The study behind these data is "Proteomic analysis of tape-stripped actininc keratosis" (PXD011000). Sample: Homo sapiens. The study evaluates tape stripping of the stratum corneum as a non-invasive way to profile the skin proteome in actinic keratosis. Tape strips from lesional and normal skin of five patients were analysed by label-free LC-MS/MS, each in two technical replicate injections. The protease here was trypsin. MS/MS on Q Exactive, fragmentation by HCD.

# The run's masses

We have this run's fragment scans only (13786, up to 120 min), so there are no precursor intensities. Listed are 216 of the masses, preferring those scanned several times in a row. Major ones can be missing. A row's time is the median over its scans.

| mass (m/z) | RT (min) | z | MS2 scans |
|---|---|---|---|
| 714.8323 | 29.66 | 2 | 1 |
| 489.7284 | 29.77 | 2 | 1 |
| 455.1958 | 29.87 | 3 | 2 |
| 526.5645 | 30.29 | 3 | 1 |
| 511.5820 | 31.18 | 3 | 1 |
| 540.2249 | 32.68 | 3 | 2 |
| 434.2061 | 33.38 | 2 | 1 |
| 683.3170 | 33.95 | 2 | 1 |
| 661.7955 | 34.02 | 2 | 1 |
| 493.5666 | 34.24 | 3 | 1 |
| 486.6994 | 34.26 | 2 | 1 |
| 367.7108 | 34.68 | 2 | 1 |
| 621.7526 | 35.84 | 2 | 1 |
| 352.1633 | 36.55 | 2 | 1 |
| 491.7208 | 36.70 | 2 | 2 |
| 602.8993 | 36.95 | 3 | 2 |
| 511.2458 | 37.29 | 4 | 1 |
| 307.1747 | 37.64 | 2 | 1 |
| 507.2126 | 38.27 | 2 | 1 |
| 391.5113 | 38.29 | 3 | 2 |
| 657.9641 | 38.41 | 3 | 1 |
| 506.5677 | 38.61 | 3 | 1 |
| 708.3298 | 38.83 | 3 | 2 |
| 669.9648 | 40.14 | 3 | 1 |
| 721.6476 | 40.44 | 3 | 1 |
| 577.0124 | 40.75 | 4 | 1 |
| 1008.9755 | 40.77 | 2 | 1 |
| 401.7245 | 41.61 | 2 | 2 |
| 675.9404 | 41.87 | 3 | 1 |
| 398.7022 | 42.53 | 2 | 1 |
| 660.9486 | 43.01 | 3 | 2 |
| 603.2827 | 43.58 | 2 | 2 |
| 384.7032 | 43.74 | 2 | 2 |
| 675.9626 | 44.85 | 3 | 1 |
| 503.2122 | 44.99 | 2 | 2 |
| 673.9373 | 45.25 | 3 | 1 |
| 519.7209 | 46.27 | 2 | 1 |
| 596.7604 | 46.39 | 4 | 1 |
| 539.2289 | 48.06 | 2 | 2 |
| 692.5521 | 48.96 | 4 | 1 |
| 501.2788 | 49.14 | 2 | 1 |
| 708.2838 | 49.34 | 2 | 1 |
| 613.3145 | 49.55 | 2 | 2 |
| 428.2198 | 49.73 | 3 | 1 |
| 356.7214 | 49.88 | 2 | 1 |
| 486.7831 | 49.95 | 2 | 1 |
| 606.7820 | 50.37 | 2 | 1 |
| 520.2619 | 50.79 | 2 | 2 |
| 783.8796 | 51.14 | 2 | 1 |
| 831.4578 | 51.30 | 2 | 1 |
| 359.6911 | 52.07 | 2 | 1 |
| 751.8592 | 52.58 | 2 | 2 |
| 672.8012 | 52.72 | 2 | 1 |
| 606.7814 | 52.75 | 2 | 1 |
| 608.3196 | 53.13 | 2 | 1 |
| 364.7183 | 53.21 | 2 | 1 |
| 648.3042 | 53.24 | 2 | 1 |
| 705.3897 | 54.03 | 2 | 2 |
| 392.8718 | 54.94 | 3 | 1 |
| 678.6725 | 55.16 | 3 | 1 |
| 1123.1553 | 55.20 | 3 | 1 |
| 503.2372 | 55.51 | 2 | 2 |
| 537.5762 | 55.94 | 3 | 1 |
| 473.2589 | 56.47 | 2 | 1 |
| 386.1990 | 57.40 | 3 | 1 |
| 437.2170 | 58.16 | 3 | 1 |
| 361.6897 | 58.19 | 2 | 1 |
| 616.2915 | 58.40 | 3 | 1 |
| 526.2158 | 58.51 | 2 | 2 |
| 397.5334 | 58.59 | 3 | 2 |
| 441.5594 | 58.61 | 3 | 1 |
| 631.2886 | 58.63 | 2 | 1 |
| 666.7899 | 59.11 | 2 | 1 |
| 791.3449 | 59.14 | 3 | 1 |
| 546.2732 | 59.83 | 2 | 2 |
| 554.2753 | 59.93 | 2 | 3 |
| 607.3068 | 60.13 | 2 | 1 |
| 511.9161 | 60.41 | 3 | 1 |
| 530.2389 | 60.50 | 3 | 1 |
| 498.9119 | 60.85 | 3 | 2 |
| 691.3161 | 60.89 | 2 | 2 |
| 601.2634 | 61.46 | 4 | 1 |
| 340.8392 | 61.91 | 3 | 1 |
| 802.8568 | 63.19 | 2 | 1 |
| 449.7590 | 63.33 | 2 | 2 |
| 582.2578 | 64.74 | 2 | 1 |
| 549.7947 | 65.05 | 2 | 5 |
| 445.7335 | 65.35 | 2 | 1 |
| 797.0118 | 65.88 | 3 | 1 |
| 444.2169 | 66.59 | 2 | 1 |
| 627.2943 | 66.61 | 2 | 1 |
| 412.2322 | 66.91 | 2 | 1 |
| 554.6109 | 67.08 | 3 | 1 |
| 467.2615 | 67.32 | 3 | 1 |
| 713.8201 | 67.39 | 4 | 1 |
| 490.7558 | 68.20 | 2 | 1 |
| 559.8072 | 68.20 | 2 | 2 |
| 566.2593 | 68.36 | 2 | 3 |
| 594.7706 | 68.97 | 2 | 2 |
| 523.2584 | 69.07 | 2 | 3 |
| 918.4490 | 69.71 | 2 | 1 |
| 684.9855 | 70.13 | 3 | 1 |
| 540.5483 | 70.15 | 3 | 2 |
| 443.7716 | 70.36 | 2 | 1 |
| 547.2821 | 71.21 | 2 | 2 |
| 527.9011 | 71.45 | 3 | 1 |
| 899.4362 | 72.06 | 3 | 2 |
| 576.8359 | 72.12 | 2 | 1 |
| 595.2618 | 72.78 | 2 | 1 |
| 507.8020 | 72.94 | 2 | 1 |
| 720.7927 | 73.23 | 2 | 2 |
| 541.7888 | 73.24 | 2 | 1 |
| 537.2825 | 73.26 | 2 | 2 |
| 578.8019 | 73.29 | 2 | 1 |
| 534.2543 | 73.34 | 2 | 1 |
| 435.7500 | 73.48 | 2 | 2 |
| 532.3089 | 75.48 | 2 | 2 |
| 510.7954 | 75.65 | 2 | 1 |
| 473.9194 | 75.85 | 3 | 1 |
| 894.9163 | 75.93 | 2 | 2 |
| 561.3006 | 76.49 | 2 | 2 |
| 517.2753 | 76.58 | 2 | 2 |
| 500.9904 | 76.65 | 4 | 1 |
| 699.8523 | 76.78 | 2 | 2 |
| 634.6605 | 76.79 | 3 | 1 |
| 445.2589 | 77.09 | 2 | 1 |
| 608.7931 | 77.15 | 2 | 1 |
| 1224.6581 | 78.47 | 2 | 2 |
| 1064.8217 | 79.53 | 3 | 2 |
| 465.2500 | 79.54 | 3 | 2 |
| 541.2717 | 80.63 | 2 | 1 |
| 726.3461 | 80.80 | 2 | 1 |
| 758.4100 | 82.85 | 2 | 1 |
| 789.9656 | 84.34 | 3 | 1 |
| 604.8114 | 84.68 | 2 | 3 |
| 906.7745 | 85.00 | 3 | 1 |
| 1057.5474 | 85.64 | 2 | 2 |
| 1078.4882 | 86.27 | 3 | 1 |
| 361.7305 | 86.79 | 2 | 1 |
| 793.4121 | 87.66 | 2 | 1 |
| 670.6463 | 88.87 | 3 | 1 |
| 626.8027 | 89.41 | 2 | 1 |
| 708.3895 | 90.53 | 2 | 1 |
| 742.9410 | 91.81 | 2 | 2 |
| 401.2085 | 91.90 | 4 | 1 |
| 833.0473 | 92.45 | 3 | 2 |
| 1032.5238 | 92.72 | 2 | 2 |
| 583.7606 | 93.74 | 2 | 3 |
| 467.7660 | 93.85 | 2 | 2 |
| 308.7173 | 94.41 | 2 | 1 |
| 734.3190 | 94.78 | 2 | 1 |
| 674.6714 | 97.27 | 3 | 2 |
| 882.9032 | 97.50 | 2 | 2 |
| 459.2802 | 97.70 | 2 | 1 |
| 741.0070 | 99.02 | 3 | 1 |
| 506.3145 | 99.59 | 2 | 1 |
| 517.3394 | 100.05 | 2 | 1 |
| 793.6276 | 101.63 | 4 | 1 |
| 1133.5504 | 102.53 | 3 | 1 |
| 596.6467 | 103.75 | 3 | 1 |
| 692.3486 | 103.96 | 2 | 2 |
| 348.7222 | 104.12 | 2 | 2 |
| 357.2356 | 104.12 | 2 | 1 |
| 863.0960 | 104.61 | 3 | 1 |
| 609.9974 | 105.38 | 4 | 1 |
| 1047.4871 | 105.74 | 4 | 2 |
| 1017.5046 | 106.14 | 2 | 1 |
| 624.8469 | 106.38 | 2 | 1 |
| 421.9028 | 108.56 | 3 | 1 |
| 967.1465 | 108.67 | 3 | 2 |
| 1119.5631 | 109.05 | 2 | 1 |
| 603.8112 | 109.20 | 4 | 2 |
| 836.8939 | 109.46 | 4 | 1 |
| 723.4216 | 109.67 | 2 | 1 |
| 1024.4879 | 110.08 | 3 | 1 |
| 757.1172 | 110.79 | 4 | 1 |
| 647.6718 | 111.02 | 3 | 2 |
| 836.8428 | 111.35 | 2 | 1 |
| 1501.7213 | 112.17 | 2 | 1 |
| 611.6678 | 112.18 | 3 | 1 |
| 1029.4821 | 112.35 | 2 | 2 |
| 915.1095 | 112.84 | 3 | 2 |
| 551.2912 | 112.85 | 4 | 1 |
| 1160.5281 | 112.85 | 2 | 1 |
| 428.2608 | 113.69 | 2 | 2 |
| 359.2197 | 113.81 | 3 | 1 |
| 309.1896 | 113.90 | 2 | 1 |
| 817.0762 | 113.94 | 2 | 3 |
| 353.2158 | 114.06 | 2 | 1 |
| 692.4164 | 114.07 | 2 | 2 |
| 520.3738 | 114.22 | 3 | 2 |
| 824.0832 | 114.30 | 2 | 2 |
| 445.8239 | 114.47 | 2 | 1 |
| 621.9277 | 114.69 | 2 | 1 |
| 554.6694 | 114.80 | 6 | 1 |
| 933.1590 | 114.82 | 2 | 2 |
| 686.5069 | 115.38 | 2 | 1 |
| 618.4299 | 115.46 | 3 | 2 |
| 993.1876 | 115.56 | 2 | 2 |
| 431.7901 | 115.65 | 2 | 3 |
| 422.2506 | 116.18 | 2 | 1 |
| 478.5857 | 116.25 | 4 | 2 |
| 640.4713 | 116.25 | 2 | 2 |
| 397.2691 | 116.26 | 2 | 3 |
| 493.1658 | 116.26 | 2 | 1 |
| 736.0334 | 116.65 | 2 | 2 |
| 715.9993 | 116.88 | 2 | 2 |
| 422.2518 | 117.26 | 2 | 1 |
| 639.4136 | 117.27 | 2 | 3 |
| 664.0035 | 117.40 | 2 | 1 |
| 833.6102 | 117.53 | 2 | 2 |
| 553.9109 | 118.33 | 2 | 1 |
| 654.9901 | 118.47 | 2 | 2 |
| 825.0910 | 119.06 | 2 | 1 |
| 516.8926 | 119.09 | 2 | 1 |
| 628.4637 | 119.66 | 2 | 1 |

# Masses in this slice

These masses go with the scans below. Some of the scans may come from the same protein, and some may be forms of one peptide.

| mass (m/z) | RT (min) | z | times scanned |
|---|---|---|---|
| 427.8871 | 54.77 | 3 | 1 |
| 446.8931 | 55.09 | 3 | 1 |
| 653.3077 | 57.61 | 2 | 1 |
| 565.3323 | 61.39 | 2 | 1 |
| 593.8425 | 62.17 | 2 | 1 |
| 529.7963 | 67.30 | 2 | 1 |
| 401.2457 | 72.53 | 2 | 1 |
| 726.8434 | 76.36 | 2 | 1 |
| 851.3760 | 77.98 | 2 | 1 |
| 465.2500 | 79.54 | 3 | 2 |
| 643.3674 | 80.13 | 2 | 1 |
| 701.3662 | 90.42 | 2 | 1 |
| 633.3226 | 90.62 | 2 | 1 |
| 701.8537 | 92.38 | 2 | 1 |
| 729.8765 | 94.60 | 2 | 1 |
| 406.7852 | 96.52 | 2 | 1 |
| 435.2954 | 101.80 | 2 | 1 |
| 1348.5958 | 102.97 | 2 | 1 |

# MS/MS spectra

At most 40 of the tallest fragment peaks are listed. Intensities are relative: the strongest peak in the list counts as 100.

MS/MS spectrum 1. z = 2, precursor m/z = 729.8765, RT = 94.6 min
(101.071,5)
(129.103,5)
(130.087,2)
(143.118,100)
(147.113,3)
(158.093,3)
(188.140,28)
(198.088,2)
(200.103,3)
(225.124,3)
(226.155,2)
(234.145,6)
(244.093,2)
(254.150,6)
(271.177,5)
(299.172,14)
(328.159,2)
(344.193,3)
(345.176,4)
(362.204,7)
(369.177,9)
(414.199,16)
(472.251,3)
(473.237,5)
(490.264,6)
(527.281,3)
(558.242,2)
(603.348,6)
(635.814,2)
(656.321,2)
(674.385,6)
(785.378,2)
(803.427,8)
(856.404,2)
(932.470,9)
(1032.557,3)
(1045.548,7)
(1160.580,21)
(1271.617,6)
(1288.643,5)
Likeliest peptide: [Carbamidomethyl]-LQDLEEALQQSK
Estimated confidence: 85%
Other possibilities: none found
Fragment assignments: y1 at 147.113 | y2 at 234.145 | y3 at 362.204 | y4 at 490.264 | y5 at 603.348 | y6 at 674.385 | y7 at 803.427 | y8 at 932.470 | y9 at 1045.548 | y10 at 1160.580 | y11 at 1288.643 | b2 at 299.172 | b3 at 414.199 | b4 at 527.281 | b5 at 656.321 | b7 at 856.404 | y1-H2O at 129.103 | y1-NH3 at 130.087 | y3-H2O at 344.193 | y3-NH3 at 345.176 | y4-H2O at 472.251 | y4-NH3 at 473.237 | y11-NH3 at 1271.617 | y11-H2O 2+ at 635.814 | a1 at 143.118 | a2 at 271.177 | int. QD at 244.093 | Imm-Q at 101.071

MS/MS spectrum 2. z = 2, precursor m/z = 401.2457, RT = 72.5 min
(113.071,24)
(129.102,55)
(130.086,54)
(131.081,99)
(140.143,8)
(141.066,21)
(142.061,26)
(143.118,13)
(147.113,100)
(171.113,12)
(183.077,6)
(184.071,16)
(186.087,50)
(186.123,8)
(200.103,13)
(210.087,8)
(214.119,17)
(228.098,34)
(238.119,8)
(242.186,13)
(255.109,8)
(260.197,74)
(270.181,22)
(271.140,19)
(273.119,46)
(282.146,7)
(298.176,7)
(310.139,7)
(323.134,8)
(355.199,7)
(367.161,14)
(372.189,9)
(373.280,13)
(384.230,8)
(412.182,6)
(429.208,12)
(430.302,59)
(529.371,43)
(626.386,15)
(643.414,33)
Likeliest peptide: [Carbamidomethyl]-TNVGILK
Estimated confidence: 90%
Other possibilities: none found
Fragment assignments: y1 at 147.113 | y2 at 260.197 | y3 at 373.280 | y4 at 430.302 | y5 at 529.371 | y6 at 643.414 | b2 at 273.119 | b3 at 372.189 | b4 at 429.208 | y1-H2O at 129.102 | y1-NH3 at 130.086 | y2-H2O at 242.186 | y6-NH3 at 626.386 | b2-H2O at 255.109 | b4-NH3 at 412.182 | a1 at 131.081 | int. GI-CO at 143.118 | int. GI at 171.113 | int. NV-CO at 186.123 | int. NV at 214.119 | int. VGI at 270.181 | int. NVG at 271.140

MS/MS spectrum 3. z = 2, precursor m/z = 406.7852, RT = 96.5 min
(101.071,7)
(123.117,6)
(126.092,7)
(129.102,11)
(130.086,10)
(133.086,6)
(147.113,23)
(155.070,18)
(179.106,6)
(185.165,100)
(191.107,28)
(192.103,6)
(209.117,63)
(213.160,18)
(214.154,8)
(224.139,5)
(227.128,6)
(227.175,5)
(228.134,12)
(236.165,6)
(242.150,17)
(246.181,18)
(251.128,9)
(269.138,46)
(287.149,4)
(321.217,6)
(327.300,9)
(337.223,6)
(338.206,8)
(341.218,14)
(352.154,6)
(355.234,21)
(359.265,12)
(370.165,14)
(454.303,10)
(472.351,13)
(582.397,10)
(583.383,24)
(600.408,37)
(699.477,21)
Likeliest peptide: LVQLLVK
Estimated confidence: 99%
Other possibilities: none found
Fragment assignments: y1 at 147.113 | y2 at 246.181 | y3 at 359.265 | y4 at 472.351 | y5 at 600.408 | y6 at 699.477 | b2 at 213.160 | b3 at 341.218 | b4 at 454.303 | y1-H2O at 129.102 | y1-NH3 at 130.086 | y5-NH3 at 583.383 | a2 at 185.165 | int. QL-CO at 214.154 | int. LL at 227.175 | int. VQ at 228.134 | int. QL at 242.150 | int. QLL at 355.234 | Imm-Q at 101.071

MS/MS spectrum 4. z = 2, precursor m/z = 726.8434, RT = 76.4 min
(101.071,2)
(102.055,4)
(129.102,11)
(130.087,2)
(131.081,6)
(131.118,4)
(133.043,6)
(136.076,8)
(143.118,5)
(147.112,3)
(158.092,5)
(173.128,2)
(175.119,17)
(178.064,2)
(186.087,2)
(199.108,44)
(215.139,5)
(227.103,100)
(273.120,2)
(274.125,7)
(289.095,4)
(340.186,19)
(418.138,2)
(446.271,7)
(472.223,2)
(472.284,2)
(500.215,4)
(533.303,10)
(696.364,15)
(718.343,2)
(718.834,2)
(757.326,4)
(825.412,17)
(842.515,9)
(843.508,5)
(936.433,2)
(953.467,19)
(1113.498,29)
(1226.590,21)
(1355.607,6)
Likeliest peptide: PEIC[Carbamidomethyl]QEYSGTLR
Estimated confidence: 99%
Other possibilities: none found
Fragment assignments: y1 at 175.119 | y4 at 446.271 | y5 at 533.303 | y6 at 696.364 | y7 at 825.412 | y8 at 953.467 | y9 at 1113.498 | y10 at 1226.590 | y11 at 1355.607 | b2 at 227.103 | b3 at 340.186 | b4 at 500.215 | b6 at 757.326 | y1-NH3 at 158.092 | y8-NH3 at 936.433 | a2 at 199.108 | a4 at 472.223 | int. TL at 215.139 | int. C[Carbamidomethyl]Q at 289.095 | int. C[Carbamidomethyl]QE at 418.138 | Imm-Q at 101.071 | Imm-E at 102.055 | Imm-C(cam) at 133.043 | Imm-Y at 136.076

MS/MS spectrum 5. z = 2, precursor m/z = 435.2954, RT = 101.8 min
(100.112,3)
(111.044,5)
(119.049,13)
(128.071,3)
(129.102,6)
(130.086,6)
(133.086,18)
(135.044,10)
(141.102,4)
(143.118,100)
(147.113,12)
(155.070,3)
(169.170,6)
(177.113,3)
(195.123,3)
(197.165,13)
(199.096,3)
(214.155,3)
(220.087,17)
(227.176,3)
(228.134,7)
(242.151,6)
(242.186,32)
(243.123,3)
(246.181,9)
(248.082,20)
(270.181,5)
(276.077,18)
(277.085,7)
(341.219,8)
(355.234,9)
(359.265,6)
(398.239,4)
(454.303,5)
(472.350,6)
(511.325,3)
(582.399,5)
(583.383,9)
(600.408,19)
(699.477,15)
Relative to scan 3, the neutral mass is about 57.02 Da heavier. The peaks in common include that scan's y1, y2, y3, y4, y5 and y6. Moved by the same mass: that scan's b2 to 270.181, b3 to 398.239, b4 to 511.325.
Likeliest peptide: [Carbamidomethyl]-LVQLLVK
Estimated confidence: 85%
Other possibilities: none found
Fragment assignments: y1 at 147.113 | y2 at 246.181 | y3 at 359.265 | y4 at 472.350 | y5 at 600.408 | y6 at 699.477 | b2 at 270.181 | b3 at 398.239 | b4 at 511.325 | y1-H2O at 129.102 | y1-NH3 at 130.086 | y5-NH3 at 583.383 | a1 at 143.118 | a2 at 242.186 | int. QL-CO at 214.155 | int. LL at 227.176 | int. VQ at 228.134 | int. QL at 242.151 | int. VQL at 341.219 | int. QLL at 355.234 | int. VQLL at 454.303

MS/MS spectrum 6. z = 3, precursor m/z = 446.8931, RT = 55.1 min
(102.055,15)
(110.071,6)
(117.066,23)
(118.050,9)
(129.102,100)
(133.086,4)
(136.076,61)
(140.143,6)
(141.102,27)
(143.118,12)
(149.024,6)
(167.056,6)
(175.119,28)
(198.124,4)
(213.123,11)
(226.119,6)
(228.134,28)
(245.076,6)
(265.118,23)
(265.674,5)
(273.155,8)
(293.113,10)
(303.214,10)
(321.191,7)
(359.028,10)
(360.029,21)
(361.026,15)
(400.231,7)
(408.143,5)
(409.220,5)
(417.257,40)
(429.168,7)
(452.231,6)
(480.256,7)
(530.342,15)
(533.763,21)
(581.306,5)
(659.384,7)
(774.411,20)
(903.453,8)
Likeliest peptide: [Carbamidomethyl]-SKYEDEINKR
Estimated confidence: 70%
Other possibilities: none found
Fragment assignments: y1 at 175.119 | y2 at 303.214 | y3 at 417.257 | y4 at 530.342 | y4 2+ at 265.674 | y5 at 659.384 | y6 at 774.411 | y7 at 903.453 | y7 2+ at 452.231 | y8 2+ at 533.763 | b2 at 273.155 | y3-NH3 at 400.231 | y5-H2O 2+ at 321.191 | a1 at 117.066 | int. IN at 228.134 | int. ED at 245.076 | int. YE-CO at 265.118 | int. YE at 293.113 | int. YED at 408.143 | Imm-E at 102.055 | Imm-Y at 136.076

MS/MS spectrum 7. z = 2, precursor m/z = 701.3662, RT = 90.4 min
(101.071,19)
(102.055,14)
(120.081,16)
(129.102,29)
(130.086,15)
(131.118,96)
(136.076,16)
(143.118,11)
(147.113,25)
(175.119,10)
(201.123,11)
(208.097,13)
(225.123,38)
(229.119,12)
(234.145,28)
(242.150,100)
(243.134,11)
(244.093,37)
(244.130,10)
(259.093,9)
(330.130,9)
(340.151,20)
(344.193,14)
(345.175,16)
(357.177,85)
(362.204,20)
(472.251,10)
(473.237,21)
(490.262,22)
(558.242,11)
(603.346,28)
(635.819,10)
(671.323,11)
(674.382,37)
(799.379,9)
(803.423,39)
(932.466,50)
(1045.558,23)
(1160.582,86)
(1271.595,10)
Relative to scan 1, the neutral mass is about 57.02 Da lighter. Recurring here: scan 1's y3, y4, y5, y6, y7, y8, y9 and y10. Moved by the same mass: scan 1's b2 to 242.150, b3 to 357.177, b7 to 799.379.
Likeliest peptide: LQDLEEALQQSK
Estimated confidence: 99%
Other possibilities: none found
Fragment assignments: y1 at 147.113 | y2 at 234.145 | y3 at 362.204 | y4 at 490.262 | y5 at 603.346 | y6 at 674.382 | y7 at 803.423 | y8 at 932.466 | y9 at 1045.558 | y10 at 1160.582 | b2 at 242.150 | b3 at 357.177 | b7 at 799.379 | y1-H2O at 129.102 | y1-NH3 at 130.086 | y3-H2O at 344.193 | y3-NH3 at 345.175 | y4-H2O at 472.251 | y4-NH3 at 473.237 | y11-H2O 2+ at 635.819 | b2-NH3 at 225.123 | b3-NH3 at 340.151 | int. DL-CO at 201.123 | int. DL at 229.119 | int. LE at 243.134 | int. QD at 244.093 | int. EE at 259.093 | int. EEA at 330.130 | Imm-Q at 101.071 | Imm-E at 102.055

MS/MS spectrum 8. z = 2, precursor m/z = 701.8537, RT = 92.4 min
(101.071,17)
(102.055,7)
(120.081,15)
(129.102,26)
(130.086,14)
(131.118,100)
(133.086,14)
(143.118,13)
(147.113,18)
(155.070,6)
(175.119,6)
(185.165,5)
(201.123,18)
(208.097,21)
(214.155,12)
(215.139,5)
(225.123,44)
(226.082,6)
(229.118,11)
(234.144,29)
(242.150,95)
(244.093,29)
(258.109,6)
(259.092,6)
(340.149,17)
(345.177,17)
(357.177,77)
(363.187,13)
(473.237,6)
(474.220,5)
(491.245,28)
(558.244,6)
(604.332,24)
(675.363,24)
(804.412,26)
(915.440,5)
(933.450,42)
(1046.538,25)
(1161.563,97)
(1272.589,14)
Relative to scan 7, this peptide measures about 0.97 Da heavier. Recurring here: scan 7's b2, b3, y1 and y2. Moved by the same mass: scan 7's y3 to 363.187, y4 to 491.245, y5 to 604.332, y6 to 675.363, y7 to 804.412.
Likeliest peptide: LQDLEEALQQ[Deamidated]SK
Estimated confidence: 98%
Other possibilities: none found
Fragment assignments: y1 at 147.113 | y2 at 234.144 | y3 at 363.187 | y4 at 491.245 | y5 at 604.332 | y6 at 675.363 | y7 at 804.412 | y8 at 933.450 | y9 at 1046.538 | y10 at 1161.563 | b2 at 242.150 | b3 at 357.177 | y1-H2O at 129.102 | y1-NH3 at 130.086 | y3-H2O at 345.177 | y4-H2O at 473.237 | y4-NH3 at 474.220 | y8-H2O at 915.440 | y11-NH3 at 1272.589 | b2-NH3 at 225.123 | b3-NH3 at 340.149 | a2 at 214.155 | int. DL-CO at 201.123 | int. DL at 229.118 | int. QD at 244.093 | int. QQ[Deamidated] at 258.109 | int. EE at 259.092 | Imm-Q at 101.071 | Imm-E at 102.055

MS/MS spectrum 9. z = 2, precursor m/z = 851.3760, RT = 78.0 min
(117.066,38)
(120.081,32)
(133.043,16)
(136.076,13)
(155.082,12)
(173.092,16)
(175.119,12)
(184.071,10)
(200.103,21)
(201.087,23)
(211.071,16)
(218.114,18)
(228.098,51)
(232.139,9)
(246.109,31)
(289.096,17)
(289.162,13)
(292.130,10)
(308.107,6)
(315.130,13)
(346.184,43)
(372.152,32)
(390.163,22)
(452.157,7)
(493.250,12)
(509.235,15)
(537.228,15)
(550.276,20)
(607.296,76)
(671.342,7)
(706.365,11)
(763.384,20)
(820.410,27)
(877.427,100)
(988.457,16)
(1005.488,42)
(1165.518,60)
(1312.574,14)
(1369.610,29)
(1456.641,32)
Likeliest peptide: [Carbamidomethyl]-STSGFC[Carbamidomethyl]QGGGVGGFGGGR
Estimated confidence: 70%
Other possibilities: none found
Fragment assignments: y1 at 175.119 | y2 at 232.139 | y3 at 289.162 | y4 at 346.184 | y5 at 493.250 | y6 at 550.276 | y7 at 607.296 | y8 at 706.365 | y9 at 763.384 | y10 at 820.410 | y11 at 877.427 | y12 at 1005.488 | y13 at 1165.518 | y14 at 1312.574 | y15 at 1369.610 | y16 at 1456.641 | b2 at 246.109 | b4 at 390.163 | b5 at 537.228 | y12-NH3 at 988.457 | b2-H2O at 228.098 | b3-H2O at 315.130 | b4-H2O at 372.152 | a1 at 117.066 | a2 at 218.114 | a5 at 509.235 | int. C[Carbamidomethyl]Q at 289.096 | int. SGF at 292.130 | int. FC[Carbamidomethyl] at 308.107 | int. SGFC[Carbamidomethyl] at 452.157 | Imm-F at 120.081 | Imm-C(cam) at 133.043

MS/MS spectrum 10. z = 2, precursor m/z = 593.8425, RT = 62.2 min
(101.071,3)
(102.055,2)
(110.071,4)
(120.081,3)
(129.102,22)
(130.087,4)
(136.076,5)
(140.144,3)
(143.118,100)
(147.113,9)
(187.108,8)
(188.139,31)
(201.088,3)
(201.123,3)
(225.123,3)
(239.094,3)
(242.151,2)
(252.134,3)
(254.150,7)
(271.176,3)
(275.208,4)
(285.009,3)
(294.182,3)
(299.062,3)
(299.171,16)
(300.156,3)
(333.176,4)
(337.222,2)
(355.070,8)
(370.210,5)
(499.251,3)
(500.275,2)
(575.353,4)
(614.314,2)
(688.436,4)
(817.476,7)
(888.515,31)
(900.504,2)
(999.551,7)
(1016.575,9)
Likeliest peptide: [Carbamidomethyl]-LQAEISNVKK
Estimated confidence: 90%
Other possibilities: none found
Fragment assignments: y1 at 147.113 | y2 at 275.208 | y5 at 575.353 | y6 at 688.436 | y7 at 817.476 | y8 at 888.515 | y9 at 1016.575 | b2 at 299.171 | b3 at 370.210 | b4 at 499.251 | y1-H2O at 129.102 | y1-NH3 at 130.087 | y9-NH3 at 999.551 | y9-NH3 2+ at 500.275 | a1 at 143.118 | a2 at 271.176 | int. AE at 201.088 | int. IS at 201.123 | Imm-Q at 101.071 | Imm-E at 102.055

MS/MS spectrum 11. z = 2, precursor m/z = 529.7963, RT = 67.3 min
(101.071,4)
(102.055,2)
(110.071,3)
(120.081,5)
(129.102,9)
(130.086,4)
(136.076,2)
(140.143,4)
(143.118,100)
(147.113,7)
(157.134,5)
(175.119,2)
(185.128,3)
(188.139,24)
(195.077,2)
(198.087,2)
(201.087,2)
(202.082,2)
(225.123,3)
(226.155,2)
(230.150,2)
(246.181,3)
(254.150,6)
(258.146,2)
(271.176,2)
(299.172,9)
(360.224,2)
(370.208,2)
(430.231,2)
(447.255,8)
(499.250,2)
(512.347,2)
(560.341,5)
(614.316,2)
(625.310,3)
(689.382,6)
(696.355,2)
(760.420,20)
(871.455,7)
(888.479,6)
Relative to scan 10, this peptide measures about 128.09 Da lighter. The peaks in common include that scan's b2, b3, b4 and y1. Shifted by that mass: scan 10's y5 to 447.255 (y4 here), y6 to 560.341 (y5 here), y7 to 689.382 (y6 here), y8 to 760.420 (y7 here), y9 to 888.479 (y8 here).
Likeliest peptide: [Carbamidomethyl]-LQAEISNVK
Estimated confidence: 90%
Other possibilities: none found
Fragment assignments: y1 at 147.113 | y2 at 246.181 | y3 at 360.224 | y4 at 447.255 | y5 at 560.341 | y6 at 689.382 | y7 at 760.420 | y8 at 888.479 | b2 at 299.172 | b3 at 370.208 | b4 at 499.250 | y1-H2O at 129.102 | y1-NH3 at 130.086 | y4-NH3 at 430.231 | y8-NH3 at 871.455 | a1 at 143.118 | a2 at 271.176 | int. AE at 201.087 | int. SN at 202.082 | Imm-Q at 101.071 | Imm-E at 102.055

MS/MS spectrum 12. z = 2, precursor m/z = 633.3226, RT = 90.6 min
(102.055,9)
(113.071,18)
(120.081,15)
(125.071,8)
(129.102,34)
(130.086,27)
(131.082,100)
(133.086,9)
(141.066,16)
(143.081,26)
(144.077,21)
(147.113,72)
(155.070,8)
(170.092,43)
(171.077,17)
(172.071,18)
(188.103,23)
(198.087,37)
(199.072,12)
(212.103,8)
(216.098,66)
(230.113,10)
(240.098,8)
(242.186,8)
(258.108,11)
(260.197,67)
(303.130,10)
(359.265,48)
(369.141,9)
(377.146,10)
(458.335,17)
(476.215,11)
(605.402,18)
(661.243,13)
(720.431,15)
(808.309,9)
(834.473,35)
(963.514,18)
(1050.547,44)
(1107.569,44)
Likeliest peptide: [Carbamidomethyl]-TGSENDFVVLK
Estimated confidence: 85%
Other possibilities: none found
Fragment assignments: y1 at 147.113 | y2 at 260.197 | y3 at 359.265 | y4 at 458.335 | y5 at 605.402 | y6 at 720.431 | y7 at 834.473 | y8 at 963.514 | y9 at 1050.547 | y10 at 1107.569 | b2 at 216.098 | b3 at 303.130 | b6 at 661.243 | b7 at 808.309 | y1-H2O at 129.102 | y1-NH3 at 130.086 | y2-H2O at 242.186 | b2-H2O at 198.087 | a1 at 131.082 | a2 at 188.103 | int. NDF at 377.146 | int. NDFV at 476.215 | Imm-E at 102.055 | Imm-F at 120.081

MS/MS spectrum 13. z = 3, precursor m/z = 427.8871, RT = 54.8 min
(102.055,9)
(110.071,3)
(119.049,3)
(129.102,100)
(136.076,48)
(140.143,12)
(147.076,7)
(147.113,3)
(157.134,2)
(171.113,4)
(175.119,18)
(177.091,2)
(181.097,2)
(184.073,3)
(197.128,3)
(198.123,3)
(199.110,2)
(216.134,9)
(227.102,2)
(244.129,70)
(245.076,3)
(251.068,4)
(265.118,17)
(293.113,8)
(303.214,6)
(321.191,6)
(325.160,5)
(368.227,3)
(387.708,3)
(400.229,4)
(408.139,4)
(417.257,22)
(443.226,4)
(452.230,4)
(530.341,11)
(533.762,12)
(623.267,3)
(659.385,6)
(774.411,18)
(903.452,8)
Likeliest peptide: SKYEDEINKR
Estimated confidence: 98%
Other possibilities: none found
Fragment assignments: y1 at 175.119 | y2 at 303.214 | y3 at 417.257 | y4 at 530.341 | y5 at 659.385 | y6 at 774.411 | y6 2+ at 387.708 | y7 at 903.452 | y7 2+ at 452.230 | y8 2+ at 533.762 | b2 at 216.134 | b5 at 623.267 | y3-NH3 at 400.229 | y5-H2O 2+ at 321.191 | y7-H2O 2+ at 443.226 | b2-H2O at 198.123 | b2-NH3 at 199.110 | b3-H2O 2+ at 181.097 | int. ED at 245.076 | int. YE-CO at 265.118 | int. YE at 293.113 | int. YED at 408.139 | Imm-E at 102.055 | Imm-Y at 136.076

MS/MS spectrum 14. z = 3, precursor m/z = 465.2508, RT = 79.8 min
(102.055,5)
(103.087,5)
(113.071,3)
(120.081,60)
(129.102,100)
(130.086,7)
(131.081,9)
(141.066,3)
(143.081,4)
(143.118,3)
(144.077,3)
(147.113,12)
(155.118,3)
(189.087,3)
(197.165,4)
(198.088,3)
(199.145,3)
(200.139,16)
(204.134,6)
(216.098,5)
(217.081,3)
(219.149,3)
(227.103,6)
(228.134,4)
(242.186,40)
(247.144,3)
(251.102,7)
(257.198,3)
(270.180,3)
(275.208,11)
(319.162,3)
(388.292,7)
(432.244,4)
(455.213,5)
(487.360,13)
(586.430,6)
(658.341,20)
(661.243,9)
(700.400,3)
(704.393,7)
Relative to scan 12, this peptide measures about 128.10 Da heavier. Recurring here: scan 12's b2, b6 and y1. Moved by the same mass: scan 12's y2 to 388.292 (y3 here), y3 to 487.360 (y4 here), y4 to 586.430 (y5 here).
Likeliest peptide: [Carbamidomethyl]-TGSENDFVVLKK
Estimated confidence: 70%
Other possibilities: none found
Fragment assignments: y1 at 147.113 | y2 at 275.208 | y3 at 388.292 | y4 at 487.360 | y5 at 586.430 | b2 at 216.098 | b6 at 661.243 | y1-H2O at 129.102 | y1-NH3 at 130.086 | y2-H2O at 257.198 | b2-H2O at 198.088 | a1 at 131.081 | Imm-E at 102.055 | Imm-F at 120.081

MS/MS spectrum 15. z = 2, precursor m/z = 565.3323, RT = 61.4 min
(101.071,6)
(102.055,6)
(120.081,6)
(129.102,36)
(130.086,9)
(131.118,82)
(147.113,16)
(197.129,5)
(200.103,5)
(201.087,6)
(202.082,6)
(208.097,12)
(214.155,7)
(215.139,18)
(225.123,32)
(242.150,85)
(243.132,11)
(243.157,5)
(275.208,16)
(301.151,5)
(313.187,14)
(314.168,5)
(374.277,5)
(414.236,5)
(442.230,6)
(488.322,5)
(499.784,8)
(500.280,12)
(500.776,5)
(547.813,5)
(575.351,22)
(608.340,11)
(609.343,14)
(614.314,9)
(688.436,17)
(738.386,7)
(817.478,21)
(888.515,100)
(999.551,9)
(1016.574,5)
Relative to scan 10, the neutral mass is about 57.02 Da lighter. Shared peaks include scan 10's y1, y2, y5, y6, y7, y8 and y9. Moved by the same mass: that scan's b2 to 242.150, b3 to 313.187, b4 to 442.230.
Likeliest peptide: LQAEISNVKK
Estimated confidence: 99%
Other possibilities: none found
Fragment assignments: y1 at 147.113 | y2 at 275.208 | y3 at 374.277 | y4 at 488.322 | y5 at 575.351 | y6 at 688.436 | y7 at 817.478 | y8 at 888.515 | y9 at 1016.574 | b2 at 242.150 | b3 at 313.187 | b4 at 442.230 | y1-H2O at 129.102 | y1-NH3 at 130.086 | y9-NH3 at 999.551 | y9-H2O 2+ at 499.784 | y9-NH3 2+ at 500.280 | b2-NH3 at 225.123 | a2 at 214.155 | a4 at 414.236 | int. QA at 200.103 | int. AE at 201.087 | int. SN at 202.082 | int. EI-CO at 215.139 | int. EI at 243.132 | int. SNV at 301.151 | Imm-Q at 101.071 | Imm-E at 102.055

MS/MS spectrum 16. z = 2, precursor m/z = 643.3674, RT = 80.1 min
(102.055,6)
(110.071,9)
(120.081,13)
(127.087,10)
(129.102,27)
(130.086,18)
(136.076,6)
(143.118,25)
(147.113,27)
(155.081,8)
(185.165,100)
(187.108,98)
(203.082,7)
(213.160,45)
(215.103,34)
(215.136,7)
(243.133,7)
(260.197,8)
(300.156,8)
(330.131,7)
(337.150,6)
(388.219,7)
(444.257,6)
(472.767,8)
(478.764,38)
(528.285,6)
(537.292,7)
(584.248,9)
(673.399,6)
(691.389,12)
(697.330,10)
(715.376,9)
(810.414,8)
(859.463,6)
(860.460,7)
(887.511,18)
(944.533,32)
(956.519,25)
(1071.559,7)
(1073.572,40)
Likeliest peptide: VIEGPVFRPGSK
Estimated confidence: 99%
Other possibilities: none found
Fragment assignments: y1 at 147.113 | y4 at 388.219 | y6 at 691.389 | y8 at 887.511 | y8 2+ at 444.257 | y9 at 944.533 | y9 2+ at 472.767 | y10 at 1073.572 | y10 2+ at 537.292 | b2 at 213.160 | y1-H2O at 129.102 | y1-NH3 at 130.086 | y10-H2O 2+ at 528.285 | a2 at 185.165 | int. GP-CO at 127.087 | int. GP at 155.081 | int. IE at 243.133 | int. IEG at 300.156 | Imm-E at 102.055 | Imm-F at 120.081

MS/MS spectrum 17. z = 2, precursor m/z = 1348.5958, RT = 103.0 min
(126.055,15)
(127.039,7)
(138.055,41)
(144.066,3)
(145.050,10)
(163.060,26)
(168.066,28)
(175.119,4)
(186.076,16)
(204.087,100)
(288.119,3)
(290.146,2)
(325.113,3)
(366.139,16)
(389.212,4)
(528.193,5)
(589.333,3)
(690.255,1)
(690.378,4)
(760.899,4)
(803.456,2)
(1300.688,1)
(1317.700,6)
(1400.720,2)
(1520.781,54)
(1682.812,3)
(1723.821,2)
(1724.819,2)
Likeliest peptide: TGEIN[Glycan:HexNAc2Hex6]ITSIVDR
Estimated confidence: 90%
Other possibilities: none found
Fragment assignments: y1 at 175.119 | y2 at 290.146 | y3 at 389.212 | y5 at 589.333 | y6 at 690.378 | y7 at 803.456 | b3 at 288.119 | HexNAc fragment oxonium at 138.055 | HexNAc fragment oxonium at 144.066 | HexNAc-2H2O oxonium at 168.066 | HexNAc-H2O oxonium at 186.076 | HexNAc oxonium at 204.087 | HexHexNAc oxonium at 366.139 | Hex2HexNAc oxonium at 528.193 | Y1 2+ at 760.899 | Y0 at 1317.700 | Y1 at 1520.781

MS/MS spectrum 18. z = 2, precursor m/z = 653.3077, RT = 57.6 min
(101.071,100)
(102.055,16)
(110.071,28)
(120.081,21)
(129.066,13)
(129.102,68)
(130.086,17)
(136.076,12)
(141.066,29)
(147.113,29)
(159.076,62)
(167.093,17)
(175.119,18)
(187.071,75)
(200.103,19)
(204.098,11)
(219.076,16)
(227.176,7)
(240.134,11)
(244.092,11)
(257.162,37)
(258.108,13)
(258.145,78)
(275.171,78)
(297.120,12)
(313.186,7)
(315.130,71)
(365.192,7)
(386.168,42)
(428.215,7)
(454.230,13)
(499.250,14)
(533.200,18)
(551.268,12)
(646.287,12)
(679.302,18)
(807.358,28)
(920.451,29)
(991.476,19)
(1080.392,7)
Likeliest peptide: GEQALQDAW[Dioxidation]QK
Estimated confidence: 85%
Other possibilities: none found
Fragment assignments: y1 at 147.113 | y2 at 275.171 | y5 at 679.302 | y6 at 807.358 | y7 at 920.451 | y8 at 991.476 | b2 at 187.071 | b3 at 315.130 | b4 at 386.168 | b5 at 499.250 | y1-H2O at 129.102 | y1-NH3 at 130.086 | y2-H2O at 257.162 | y2-NH3 at 258.145 | y9-H2O 2+ at 551.268 | b3-H2O at 297.120 | a2 at 159.076 | int. QA at 200.103 | int. QD at 244.092 | int. EQ at 258.108 | int. QAL at 313.186 | int. ALQD at 428.215 | int. QDAW[Dioxidation] at 533.200 | Imm-Q at 101.071 | Imm-E at 102.055

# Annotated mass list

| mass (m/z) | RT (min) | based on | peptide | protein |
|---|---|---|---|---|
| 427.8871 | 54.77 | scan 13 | SKYEDEINKR | KRT77 (or a close relative) |
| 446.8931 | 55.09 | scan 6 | [Carbamidomethyl]-SKYEDEINKR (uncertain) | KRT77 (or a close relative), if the peptide is right |
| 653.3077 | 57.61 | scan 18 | GEQALQDAW[Dioxidation]QK | KRT77 (or a close relative) |
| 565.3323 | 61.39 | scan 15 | LQAEISNVKK | KRT77 (or a close relative) |
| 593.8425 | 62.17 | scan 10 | [Carbamidomethyl]-LQAEISNVKK | KRT77 (or a close relative) |
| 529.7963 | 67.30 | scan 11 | [Carbamidomethyl]-LQAEISNVK | KRT77 (or a close relative) |
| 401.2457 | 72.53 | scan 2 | [Carbamidomethyl]-TNVGILK | DSG1 |
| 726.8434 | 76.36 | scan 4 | PEIC[Carbamidomethyl]QEYSGTLR | DSG1 |
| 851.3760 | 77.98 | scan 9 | [Carbamidomethyl]-STSGFC[Carbamidomethyl]QGGGVGGFGGGR (uncertain) | KRT77 (or a close relative), if the peptide is right |
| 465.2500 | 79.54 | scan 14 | [Carbamidomethyl]-TGSENDFVVLKK (uncertain) | KRT77 (or a close relative), if the peptide is right |
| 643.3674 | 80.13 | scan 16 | VIEGPVFRPGSK | DSG1 |
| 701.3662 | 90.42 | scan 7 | LQDLEEALQQSK | KRT77 (or a close relative) |
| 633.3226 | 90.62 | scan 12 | [Carbamidomethyl]-TGSENDFVVLK | KRT77 (or a close relative) |
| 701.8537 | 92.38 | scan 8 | LQDLEEALQQ[Deamidated]SK | KRT77 (or a close relative) |
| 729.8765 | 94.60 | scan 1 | [Carbamidomethyl]-LQDLEEALQQSK | KRT77 (or a close relative) |
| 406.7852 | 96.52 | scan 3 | LVQLLVK | JUP |
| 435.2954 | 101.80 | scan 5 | [Carbamidomethyl]-LVQLLVK | JUP |
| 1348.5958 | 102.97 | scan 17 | TGEIN[Glycan:HexNAc2Hex6]ITSIVDR | DSG1 |

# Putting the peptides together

- Scans 1, 7, 8, 10, 11, 12, 13, 15 and 18: 6 peptides of Keratin, type II cytoskeletal 1b (KRT77, Q7Z794). These scans cover residues 252-272, 392-401 and 417-439 of its 578 residues. Scans 6, 9 and 14 may belong here too.
- Scans 2, 4, 16 and 17: 4 peptides of Desmoglein-1 (DSG1, Q02413). These scans cover residues 106-117, 326-332, 379-390 and 666-677 of its 1049 residues.